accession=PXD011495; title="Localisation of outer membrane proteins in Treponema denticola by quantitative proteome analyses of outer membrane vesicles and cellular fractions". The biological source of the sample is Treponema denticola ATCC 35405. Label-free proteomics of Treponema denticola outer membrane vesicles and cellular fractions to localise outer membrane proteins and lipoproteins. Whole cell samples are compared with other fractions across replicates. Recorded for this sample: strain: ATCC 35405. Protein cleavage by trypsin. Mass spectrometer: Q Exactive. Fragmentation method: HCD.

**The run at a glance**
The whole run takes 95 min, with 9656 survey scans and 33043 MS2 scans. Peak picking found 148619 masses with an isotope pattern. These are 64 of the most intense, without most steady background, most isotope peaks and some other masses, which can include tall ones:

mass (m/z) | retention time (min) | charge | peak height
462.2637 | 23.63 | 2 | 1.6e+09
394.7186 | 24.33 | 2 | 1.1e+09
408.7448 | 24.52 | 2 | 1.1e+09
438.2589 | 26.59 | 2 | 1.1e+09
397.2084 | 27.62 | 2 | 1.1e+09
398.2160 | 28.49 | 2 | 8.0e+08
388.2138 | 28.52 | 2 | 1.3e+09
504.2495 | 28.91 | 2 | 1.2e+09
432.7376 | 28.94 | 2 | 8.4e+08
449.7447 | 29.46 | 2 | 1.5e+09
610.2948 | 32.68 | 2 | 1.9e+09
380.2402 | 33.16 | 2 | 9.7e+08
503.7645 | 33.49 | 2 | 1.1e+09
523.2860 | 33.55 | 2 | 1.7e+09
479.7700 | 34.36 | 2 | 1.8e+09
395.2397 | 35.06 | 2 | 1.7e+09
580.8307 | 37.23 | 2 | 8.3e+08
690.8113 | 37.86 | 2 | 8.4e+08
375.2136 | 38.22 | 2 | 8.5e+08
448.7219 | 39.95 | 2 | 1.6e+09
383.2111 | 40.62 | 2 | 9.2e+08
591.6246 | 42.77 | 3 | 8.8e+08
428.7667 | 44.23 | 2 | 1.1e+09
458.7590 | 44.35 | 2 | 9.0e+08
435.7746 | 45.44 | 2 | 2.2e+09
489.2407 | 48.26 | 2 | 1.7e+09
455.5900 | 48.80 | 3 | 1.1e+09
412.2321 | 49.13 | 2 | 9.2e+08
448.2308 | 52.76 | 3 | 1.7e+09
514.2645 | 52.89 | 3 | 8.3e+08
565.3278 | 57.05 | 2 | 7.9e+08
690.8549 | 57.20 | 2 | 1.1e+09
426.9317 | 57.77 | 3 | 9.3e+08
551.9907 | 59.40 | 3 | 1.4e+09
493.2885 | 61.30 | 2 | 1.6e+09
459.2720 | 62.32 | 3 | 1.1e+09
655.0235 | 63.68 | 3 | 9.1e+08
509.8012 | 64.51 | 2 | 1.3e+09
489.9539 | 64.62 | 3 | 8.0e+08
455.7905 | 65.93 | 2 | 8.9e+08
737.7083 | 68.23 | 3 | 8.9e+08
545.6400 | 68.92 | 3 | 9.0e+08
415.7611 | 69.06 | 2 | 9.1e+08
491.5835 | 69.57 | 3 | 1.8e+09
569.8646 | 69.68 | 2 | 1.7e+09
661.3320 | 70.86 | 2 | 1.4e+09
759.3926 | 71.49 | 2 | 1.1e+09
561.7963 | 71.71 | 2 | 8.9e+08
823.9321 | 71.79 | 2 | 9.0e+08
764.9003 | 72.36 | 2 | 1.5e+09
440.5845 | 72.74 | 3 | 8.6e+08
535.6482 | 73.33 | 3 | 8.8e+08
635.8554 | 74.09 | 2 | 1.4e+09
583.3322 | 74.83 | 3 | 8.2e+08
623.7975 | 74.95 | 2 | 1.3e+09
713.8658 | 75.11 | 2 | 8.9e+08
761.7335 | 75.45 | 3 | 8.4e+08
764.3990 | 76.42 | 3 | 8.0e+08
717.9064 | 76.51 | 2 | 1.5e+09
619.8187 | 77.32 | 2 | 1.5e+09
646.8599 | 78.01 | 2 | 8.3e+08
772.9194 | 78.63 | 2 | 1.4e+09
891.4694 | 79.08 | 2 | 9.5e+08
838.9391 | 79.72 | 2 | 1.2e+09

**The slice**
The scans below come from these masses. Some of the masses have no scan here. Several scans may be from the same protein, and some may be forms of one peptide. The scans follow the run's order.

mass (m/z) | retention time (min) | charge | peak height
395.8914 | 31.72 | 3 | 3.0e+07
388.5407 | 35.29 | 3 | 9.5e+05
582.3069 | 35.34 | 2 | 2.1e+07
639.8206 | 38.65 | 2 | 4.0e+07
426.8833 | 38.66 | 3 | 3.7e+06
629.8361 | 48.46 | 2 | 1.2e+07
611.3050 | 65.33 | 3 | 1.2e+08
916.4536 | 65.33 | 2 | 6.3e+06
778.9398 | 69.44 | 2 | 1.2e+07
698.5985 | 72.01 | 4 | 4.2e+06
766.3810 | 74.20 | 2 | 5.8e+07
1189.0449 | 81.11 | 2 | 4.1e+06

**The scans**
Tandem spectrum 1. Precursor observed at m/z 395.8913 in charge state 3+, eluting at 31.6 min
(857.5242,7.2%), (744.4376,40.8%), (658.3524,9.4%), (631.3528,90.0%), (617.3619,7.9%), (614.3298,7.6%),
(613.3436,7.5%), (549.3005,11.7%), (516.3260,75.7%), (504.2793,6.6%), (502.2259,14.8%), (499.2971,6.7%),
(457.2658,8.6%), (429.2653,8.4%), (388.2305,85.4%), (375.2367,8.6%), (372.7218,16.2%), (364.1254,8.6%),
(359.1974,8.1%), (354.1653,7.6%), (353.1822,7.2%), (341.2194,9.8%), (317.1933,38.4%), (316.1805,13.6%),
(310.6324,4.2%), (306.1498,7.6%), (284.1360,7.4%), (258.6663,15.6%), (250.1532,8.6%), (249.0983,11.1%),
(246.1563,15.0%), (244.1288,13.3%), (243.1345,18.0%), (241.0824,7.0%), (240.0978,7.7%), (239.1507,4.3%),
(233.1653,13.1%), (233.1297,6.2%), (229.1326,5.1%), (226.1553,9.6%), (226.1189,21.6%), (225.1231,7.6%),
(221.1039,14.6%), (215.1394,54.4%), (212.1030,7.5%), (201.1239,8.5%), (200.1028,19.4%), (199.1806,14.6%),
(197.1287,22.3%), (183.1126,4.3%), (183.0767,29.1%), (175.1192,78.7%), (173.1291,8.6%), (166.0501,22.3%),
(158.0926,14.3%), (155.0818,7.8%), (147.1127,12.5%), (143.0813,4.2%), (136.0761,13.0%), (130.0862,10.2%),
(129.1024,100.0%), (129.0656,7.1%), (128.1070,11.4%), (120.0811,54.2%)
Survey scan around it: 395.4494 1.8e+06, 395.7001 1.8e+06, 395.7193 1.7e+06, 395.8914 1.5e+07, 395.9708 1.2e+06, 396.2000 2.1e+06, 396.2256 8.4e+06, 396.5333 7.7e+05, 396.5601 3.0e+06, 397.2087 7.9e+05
Peptide call: AQELLDKAAAR (prob. 99%)
Source protein: Peptide ABC transporter, peptide-binding protein OppA (oppA, Q73NT1)
Matched peaks: 631.3528 is y(6); 388.2305 is y(4); 175.1192 is y(1); 516.3260 is y(5); 215.1394 is int EL-CO; 744.4376 is y(7); 317.1933 is y(3); 183.0767 is b(2)-NH3; 200.1028 is b(2); 243.1345 is int EL; 372.7218 is y(7)++; 258.6663 is y(5)++; 246.1563 is y(2); 158.0926 is y(1)-NH3; 316.1805 is y(6)++; 244.1288 is int DK; 549.3005 is y(10)-NH3++; 250.1532 is y(5)-NH3++; 429.2653 is y(8)++; 614.3298 is y(6)-NH3; 225.1231 is int EL-H2O; 613.3436 is y(6)-H2O; 857.5242 is y(8); 499.2971 is y(5)-NH3; 229.1326 is y(2)-NH3; 143.0813 is int AA

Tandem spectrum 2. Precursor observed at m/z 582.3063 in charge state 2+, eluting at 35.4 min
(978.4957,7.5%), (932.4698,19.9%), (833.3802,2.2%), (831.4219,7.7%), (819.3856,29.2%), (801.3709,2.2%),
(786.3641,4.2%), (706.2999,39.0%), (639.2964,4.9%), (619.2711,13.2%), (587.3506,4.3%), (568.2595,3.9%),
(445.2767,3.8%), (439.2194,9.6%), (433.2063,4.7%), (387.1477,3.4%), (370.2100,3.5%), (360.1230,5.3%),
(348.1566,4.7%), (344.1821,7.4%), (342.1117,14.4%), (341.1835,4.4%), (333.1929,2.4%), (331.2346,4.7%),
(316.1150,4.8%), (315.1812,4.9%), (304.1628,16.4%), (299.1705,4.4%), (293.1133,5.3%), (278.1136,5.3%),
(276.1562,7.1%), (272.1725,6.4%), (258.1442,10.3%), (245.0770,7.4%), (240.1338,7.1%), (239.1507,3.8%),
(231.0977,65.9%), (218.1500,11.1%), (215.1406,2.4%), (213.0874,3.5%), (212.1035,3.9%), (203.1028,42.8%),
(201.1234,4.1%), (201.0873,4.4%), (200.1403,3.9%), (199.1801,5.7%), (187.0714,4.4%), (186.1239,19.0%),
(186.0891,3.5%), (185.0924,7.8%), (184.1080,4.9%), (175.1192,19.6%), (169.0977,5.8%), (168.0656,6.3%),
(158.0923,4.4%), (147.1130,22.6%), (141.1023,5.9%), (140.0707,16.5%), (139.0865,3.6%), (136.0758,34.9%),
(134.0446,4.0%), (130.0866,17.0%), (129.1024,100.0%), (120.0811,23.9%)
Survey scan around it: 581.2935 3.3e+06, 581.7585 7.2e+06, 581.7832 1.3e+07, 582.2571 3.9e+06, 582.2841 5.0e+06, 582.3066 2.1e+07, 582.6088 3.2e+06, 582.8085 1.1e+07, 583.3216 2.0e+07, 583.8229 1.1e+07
Peptide call: GKFDEAANIAK (prob. 99%)
Source protein: Peptide ABC transporter, peptide-binding protein OppA (oppA, Q73NT1)
Matched peaks: 129.1024 is y(1)-H2O; 120.0811 is imm(F); 147.1130 is y(1); 186.1239 is b(2); 130.0866 is y(1)-NH3; 218.1500 is y(2); 831.4219 is y(8); 978.4957 is y(9); 169.0977 is b(2)-NH3; 315.1812 is b(3)-H2O; 331.2346 is y(3); 587.3506 is y(6); 201.1234 is y(2)-NH3; 200.1403 is y(2)-H2O; 445.2767 is y(4); 333.1929 is b(3); 833.3802 is b(8)

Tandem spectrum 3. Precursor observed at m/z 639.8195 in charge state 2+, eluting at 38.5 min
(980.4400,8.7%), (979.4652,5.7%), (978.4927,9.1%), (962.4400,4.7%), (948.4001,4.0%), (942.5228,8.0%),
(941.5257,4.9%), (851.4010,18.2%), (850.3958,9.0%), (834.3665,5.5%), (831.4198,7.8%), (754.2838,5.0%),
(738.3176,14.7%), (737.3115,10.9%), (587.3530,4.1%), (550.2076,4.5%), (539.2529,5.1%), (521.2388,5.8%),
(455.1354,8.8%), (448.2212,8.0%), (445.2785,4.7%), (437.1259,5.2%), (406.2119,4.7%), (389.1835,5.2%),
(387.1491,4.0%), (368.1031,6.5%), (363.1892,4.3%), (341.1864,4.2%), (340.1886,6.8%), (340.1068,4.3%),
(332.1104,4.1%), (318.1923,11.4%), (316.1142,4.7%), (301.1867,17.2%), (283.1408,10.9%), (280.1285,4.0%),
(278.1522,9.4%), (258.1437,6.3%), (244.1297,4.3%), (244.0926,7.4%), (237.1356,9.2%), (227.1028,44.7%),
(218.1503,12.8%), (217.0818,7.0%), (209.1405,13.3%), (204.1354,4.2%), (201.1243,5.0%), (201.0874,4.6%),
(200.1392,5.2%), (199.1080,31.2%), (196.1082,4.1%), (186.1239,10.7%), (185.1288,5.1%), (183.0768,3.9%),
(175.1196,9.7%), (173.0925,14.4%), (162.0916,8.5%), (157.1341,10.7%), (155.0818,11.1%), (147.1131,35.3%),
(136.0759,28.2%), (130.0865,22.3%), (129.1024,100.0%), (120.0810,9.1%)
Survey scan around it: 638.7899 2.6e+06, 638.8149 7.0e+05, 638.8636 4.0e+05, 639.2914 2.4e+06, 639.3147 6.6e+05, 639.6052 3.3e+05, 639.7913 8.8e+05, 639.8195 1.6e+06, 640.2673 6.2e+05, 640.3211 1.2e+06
Against scan 2, the neutral mass is about 115.03 Da heavier. Shared peaks include that scan's y(1), y(2), y(4), y(6), y(8) and y(9). Shifted by that mass: scan 2's b(3) to 448.2212 (b(4) here), b(8) to 948.4001 (b(9) here).
Peptide call: DGKFDEAANIAK (prob. 99%)
Source protein: Peptide ABC transporter, peptide-binding protein OppA (oppA, Q73NT1)
Matched peaks: 129.1024 is y(1)-H2O; 147.1131 is y(1); 130.0865 is y(1)-NH3; 218.1503 is y(2); 283.1408 is b(3)-H2O; 978.4927 is y(9); 120.0810 is imm(F); 448.2212 is b(4); 831.4198 is y(8); 834.3665 is b(8); 200.1392 is y(2)-H2O; 201.1243 is y(2)-NH3; 445.2785 is y(4); 316.1142 is int DEA; 587.3530 is y(6); 948.4001 is b(9); 387.1491 is int DEAA
Looks chimeric with: EAPELSEDQMK/2 at m/z 638.79, with 201.0874 is b(2); 278.1522 is y(2); 406.2119 is y(3); 521.2388 is y(4); 737.3115 is y(6); 850.3958 is y(7)

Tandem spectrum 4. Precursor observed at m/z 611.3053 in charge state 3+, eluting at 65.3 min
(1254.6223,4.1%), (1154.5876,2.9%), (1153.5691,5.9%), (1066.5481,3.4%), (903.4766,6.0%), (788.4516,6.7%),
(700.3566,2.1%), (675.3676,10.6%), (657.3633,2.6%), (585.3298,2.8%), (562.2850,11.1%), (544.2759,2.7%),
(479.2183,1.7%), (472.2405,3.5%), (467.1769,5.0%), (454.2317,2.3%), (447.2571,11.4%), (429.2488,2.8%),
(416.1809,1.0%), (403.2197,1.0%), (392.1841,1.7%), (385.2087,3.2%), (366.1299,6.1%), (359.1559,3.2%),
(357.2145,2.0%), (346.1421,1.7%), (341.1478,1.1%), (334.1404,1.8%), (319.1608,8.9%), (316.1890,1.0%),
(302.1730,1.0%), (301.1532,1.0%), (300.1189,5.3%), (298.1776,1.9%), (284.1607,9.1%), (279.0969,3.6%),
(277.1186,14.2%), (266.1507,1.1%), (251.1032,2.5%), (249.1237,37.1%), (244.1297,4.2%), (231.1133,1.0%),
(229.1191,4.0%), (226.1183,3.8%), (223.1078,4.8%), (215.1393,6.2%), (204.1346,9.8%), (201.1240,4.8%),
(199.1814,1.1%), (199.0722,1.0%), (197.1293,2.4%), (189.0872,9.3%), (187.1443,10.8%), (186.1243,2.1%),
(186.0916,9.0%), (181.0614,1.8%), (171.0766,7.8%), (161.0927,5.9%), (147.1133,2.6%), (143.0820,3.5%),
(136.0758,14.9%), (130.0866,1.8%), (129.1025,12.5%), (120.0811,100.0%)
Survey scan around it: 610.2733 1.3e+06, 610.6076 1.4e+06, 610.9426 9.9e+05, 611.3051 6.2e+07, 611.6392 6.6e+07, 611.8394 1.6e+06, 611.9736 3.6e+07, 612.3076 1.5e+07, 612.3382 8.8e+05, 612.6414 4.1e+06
Peptide call: FESTLTSYDILDKDGK (prob. 99%)
Source protein: Peptide ABC transporter, peptide-binding protein OppA (oppA, Q73NT1)
Matched peaks: 120.0811 is imm(F); 249.1237 is a(2); 136.0758 is imm(Y); 277.1186 is b(2); 129.1025 is y(1)-H2O; 447.2571 is y(4); 562.2850 is y(5); 187.1443 is int TL-CO; 675.3676 is y(6); 204.1346 is y(2); 189.0872 is int ST; 284.1607 is int STL-H2O; 319.1608 is y(3); 171.0766 is int ST-H2O; 788.4516 is y(7); 215.1393 is int TL; 366.1299 is int SYD; 903.4766 is y(8); 1153.5691 is y(10); 161.0927 is int ST-CO; 467.1769 is int TSYD; 223.1078 is int SY-CO; 201.1240 is int DI-CO; 244.1297 is int DK; 1254.6223 is y(11); 229.1191 is int DI; 279.0969 is int YD; 472.2405 is int LDKD; 1066.5481 is y(9); 359.1559 is int DKD; 429.2488 is y(4)-H2O; 544.2759 is y(5)-H2O; 657.3633 is y(6)-H2O; 147.1133 is y(1); 251.1032 is int SY; 197.1293 is int TL-H2O; 186.1243 is y(2)-H2O; 357.2145 is int LDK; 298.1776 is int TLT-H2O; 130.0866 is y(1)-NH3; 392.1841 is int YDI; 346.1421 is b(3)-H2O; 403.2197 is int STLT; 301.1532 is y(3)-H2O; 416.1809 is int DKDG; 316.1890 is int TLT; 302.1730 is int STL

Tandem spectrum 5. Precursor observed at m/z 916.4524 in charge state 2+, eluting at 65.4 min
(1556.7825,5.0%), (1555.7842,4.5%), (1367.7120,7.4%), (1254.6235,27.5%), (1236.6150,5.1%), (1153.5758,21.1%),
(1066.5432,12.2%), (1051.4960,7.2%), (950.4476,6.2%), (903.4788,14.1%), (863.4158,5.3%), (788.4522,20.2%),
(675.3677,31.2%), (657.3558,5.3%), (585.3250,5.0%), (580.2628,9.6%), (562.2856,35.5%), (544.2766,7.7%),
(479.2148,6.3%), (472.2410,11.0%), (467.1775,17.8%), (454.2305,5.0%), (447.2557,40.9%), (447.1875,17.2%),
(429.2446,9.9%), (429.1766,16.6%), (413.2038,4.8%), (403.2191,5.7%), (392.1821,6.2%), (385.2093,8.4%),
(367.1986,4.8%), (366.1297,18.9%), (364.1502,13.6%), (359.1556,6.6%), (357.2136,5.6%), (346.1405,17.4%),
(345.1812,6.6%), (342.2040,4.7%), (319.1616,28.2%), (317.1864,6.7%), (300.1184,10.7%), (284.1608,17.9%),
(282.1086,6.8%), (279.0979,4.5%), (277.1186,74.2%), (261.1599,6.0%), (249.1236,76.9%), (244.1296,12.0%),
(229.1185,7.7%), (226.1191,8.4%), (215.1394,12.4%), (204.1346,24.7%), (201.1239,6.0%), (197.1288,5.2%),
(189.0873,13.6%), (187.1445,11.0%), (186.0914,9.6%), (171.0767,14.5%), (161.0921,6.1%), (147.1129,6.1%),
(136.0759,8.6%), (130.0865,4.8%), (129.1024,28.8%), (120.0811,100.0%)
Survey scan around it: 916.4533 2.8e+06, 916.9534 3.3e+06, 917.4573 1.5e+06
Same neutral mass as scan 4, at another charge and at about the same time. The peaks in common include that scan's y(4), y(5), y(6), y(7), y(8), y(9), y(10) and y(11).
Peptide call: FESTLTSYDILDKDGK (prob. 99%)
Source protein: Peptide ABC transporter, peptide-binding protein OppA (oppA, Q73NT1)
Matched peaks: 120.0811 is imm(F); 249.1236 is a(2); 277.1186 is b(2); 447.2557 is y(4); 562.2856 is y(5); 675.3677 is y(6); 129.1024 is y(1)-H2O; 319.1616 is y(3); 1254.6235 is y(11); 204.1346 is y(2); 1153.5758 is y(10); 788.4522 is y(7); 366.1297 is int SYD; 467.1775 is int TSYD; 346.1405 is b(3)-H2O; 447.1875 is b(4)-H2O; 171.0767 is int ST-H2O; 903.4788 is y(8); 189.0873 is int ST; 364.1502 is b(3); 215.1394 is int TL; 1066.5432 is y(9); 244.1296 is int DK; 472.2410 is int LDKD; 187.1445 is int TL-CO; 429.2446 is y(4)-H2O; 136.0759 is imm(Y); 229.1185 is int DI; 544.2766 is y(5)-H2O; 1367.7120 is y(12); 359.1556 is int DKD; 479.2148 is int SYDI; 392.1821 is int YDI; 147.1129 is y(1); 161.0921 is int ST-CO; 201.1239 is int DI-CO; 403.2191 is int STLT; 357.2136 is int LDK; 657.3558 is y(6)-H2O; 197.1288 is int TL-H2O; 1236.6150 is y(11)-H2O; 1556.7825 is y(14) 13C; 130.0865 is y(1)-NH3; 342.2040 is int DIL; 279.0979 is int YD; 1555.7842 is y(14)

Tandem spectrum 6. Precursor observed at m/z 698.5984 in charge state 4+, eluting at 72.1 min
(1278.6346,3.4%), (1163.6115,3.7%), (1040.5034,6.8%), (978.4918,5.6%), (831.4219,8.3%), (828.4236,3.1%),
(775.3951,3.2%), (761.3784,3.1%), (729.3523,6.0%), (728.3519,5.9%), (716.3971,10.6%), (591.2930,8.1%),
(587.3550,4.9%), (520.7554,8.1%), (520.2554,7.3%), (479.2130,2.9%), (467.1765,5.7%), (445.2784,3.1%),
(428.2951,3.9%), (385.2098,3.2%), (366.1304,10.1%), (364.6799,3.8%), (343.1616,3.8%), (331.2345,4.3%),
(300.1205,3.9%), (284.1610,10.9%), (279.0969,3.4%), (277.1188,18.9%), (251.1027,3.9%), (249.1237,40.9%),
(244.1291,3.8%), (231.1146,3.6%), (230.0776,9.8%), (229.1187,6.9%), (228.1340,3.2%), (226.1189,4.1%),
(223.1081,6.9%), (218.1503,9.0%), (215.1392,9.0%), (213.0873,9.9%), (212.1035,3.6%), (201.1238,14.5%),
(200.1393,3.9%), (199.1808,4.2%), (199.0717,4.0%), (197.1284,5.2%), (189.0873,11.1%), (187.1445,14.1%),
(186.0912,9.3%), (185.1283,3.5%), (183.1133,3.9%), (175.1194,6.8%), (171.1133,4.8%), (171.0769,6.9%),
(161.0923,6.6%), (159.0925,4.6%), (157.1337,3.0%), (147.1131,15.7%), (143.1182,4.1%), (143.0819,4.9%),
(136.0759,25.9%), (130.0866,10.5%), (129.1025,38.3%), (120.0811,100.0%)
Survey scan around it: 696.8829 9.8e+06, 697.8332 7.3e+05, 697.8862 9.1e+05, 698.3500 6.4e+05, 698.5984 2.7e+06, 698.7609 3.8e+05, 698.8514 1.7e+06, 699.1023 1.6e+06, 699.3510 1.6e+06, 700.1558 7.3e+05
Against scan 4, this peptide measures about 959.47 Da heavier. The peaks in common include that scan's b(2) and y(1). Shifted by that mass: that scan's y(2) to 1163.6115 (y(11) here), y(3) to 1278.6346 (y(12) here).
Peptide call: FESTLTSYDILDKDGKFDEAANIAK (prob. 99%)
Source protein: Peptide ABC transporter, peptide-binding protein OppA (oppA, Q73NT1)
Matched peaks: 120.0811 is imm(F); 249.1237 is a(2); 129.1025 is y(1)-H2O; 136.0759 is imm(Y); 277.1188 is b(2); 147.1131 is y(1); 201.1238 is y(2)-NH3; 187.1445 is int TL-CO; 189.0873 is int ST; 716.3971 is y(7); 130.0866 is y(1)-NH3; 366.1304 is int SYD; 215.1392 is int TL; 218.1503 is y(2); 831.4219 is y(8); 229.1187 is int DI; 171.0769 is int ST-H2O; 223.1081 is int SY-CO; 161.0923 is int ST-CO; 467.1765 is int TSYD; 978.4918 is y(9); 197.1284 is int TL-H2O; 143.0819 is int AA; 587.3550 is y(6); 331.2345 is y(3); 251.1027 is int SY; 200.1393 is y(2)-H2O; 244.1291 is int DK; 1163.6115 is y(11); 185.1283 is int IA; 1278.6346 is y(12); 279.0969 is int YD; 228.1340 is int NI; 761.3784 is y(14)++; 445.2784 is y(4); 157.1337 is int IA-CO; 479.2130 is int SYDI

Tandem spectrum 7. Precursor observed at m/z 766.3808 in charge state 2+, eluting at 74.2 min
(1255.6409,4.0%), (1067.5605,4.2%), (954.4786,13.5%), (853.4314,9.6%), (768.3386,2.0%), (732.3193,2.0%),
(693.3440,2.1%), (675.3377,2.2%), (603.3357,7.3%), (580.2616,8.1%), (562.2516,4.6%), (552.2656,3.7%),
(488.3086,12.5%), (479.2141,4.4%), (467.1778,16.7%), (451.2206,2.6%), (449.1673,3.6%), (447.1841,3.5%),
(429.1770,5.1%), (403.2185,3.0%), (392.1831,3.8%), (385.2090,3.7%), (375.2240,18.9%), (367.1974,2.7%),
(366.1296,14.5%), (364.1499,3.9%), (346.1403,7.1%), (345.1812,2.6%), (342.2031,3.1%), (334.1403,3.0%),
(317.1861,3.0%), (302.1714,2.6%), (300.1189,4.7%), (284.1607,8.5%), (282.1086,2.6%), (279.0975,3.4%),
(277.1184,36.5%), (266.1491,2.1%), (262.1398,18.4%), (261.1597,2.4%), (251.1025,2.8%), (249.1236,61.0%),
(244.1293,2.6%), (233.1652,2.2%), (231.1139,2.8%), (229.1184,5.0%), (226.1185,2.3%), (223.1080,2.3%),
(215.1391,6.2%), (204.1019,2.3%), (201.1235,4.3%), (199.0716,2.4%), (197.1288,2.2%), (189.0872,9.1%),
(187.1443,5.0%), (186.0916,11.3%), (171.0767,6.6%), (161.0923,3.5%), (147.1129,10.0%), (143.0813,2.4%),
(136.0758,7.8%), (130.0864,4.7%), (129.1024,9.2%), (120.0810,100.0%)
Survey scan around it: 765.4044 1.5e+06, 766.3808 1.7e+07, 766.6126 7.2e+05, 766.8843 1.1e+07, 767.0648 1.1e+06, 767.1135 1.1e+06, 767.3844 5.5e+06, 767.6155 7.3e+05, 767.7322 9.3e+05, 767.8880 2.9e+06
Against scan 5, the neutral mass is about 300.14 Da lighter. The peaks in common include that scan's b(2), b(3) and y(1). Moved by the same mass: that scan's y(5) to 262.1398 (y(2) here), y(6) to 375.2240 (y(3) here), y(7) to 488.3086 (y(4) here), y(8) to 603.3357 (y(5) here), y(10) to 853.4314 (y(7) here).
Peptide call: FESTLTSYDILDK (prob. 99%)
Source protein: Peptide ABC transporter, peptide-binding protein OppA (oppA, Q73NT1)
Matched peaks: 120.0810 is imm(F); 249.1236 is a(2); 277.1184 is b(2); 375.2240 is y(3); 262.1398 is y(2); 467.1778 is int TSYD; 366.1296 is int SYD; 954.4786 is y(8); 488.3086 is y(4); 147.1129 is y(1); 853.4314 is y(7); 129.1024 is y(1)-H2O; 189.0872 is int ST; 284.1607 is int STL-H2O; 136.0758 is imm(Y); 603.3357 is y(5); 346.1403 is b(3)-H2O; 171.0767 is int ST-H2O; 215.1391 is int TL; 229.1184 is int DI; 187.1443 is int TL-CO; 130.0864 is y(1)-NH3; 479.2141 is int SYDI; 201.1235 is int DI-CO; 1067.5605 is y(9); 1255.6409 is y(11); 364.1499 is b(3); 392.1831 is int YDI; 161.0923 is int ST-CO; 447.1841 is b(4)-H2O; 279.0975 is int YD; 342.2031 is int DIL; 403.2185 is int STLT; 251.1025 is int SY; 244.1293 is y(2)-H2O; 302.1714 is int STL; 223.1080 is int SY-CO; 197.1288 is int TL-H2O

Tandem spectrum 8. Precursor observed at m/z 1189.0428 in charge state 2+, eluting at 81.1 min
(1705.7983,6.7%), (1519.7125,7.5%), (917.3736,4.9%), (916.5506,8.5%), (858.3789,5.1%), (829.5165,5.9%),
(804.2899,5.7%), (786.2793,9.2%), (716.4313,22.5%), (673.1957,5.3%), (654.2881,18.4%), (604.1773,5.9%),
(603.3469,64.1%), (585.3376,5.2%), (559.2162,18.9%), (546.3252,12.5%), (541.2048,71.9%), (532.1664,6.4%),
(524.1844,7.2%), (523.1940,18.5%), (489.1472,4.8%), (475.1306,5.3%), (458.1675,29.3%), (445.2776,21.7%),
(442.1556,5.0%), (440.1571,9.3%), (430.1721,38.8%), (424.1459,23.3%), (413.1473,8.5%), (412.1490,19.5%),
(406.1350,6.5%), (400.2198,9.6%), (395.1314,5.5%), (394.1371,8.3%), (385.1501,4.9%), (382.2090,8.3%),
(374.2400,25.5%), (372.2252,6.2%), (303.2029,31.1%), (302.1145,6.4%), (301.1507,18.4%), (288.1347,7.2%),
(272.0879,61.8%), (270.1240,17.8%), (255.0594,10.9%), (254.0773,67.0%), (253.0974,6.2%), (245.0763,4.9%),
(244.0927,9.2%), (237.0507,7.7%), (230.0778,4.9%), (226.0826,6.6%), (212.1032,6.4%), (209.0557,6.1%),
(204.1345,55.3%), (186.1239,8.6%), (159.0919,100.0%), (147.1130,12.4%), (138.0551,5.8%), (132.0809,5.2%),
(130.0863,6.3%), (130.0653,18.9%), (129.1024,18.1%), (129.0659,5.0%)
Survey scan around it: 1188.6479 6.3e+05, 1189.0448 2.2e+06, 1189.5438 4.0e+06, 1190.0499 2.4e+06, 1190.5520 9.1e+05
Peptide call: [+42.0106]-NDWTLWDDDEESLIGTAAVGK (prob. 85%)
Source protein: Peptide ABC transporter, peptide-binding protein OppA (oppA, Q73NT1)
Matched peaks: 159.0919 is imm(W); 541.2048 is b(4)-H2O; 254.0773 is b(2)-H2O; 603.3469 is y(7); 272.0879 is b(2); 204.1345 is y(2); 430.1721 is a(3); 303.2029 is y(3); 458.1675 is b(3); 374.2400 is y(4); 716.4313 is y(8); 445.2776 is y(5); 559.2162 is b(4); 301.1507 is int GTAA; 654.2881 is b(5)-H2O; 129.1024 is y(1)-H2O; 270.1240 is int WT-H2O; 546.3252 is y(6); 147.1130 is y(1); 255.0594 is b(2)-NH3; 440.1571 is b(3)-H2O; 244.0927 is a(2); 186.1239 is y(2)-H2O; 916.5506 is y(10); 1519.7125 is y(15); 288.1347 is int WT; 1705.7983 is y(16); 302.1145 is int DW; 532.1664 is int WDDD; 130.0863 is y(1)-NH3; 829.5165 is y(9); 475.1306 is int DDDE; 585.3376 is y(7)-H2O; 858.3789 is b(6); 129.0659 is a(1); 245.0763 is int DE; 489.1472 is int DDEE

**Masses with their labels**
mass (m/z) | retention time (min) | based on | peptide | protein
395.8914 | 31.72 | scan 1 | AQELLDKAAAR | oppA
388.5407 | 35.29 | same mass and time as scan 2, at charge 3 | GKFDEAANIAK | oppA
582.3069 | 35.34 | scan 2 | GKFDEAANIAK | oppA
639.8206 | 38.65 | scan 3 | DGKFDEAANIAK | oppA
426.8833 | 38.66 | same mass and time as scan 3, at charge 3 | DGKFDEAANIAK | oppA
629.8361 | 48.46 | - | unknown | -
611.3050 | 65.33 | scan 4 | FESTLTSYDILDKDGK | oppA
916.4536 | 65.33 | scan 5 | FESTLTSYDILDKDGK | oppA
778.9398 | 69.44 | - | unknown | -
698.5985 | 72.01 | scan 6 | FESTLTSYDILDKDGKFDEAANIAK | oppA
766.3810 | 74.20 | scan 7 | FESTLTSYDILDK | oppA
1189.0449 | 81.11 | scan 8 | [+42.0106]-NDWTLWDDDEESLIGTAAVGK | oppA

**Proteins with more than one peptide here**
- Scans 1, 2, 3, 4, 5, 6, 7 and 8: 7 peptides of Peptide ABC transporter, peptide-binding protein OppA (oppA, Q73NT1). These scans cover residues 336-392 of its 591 residues.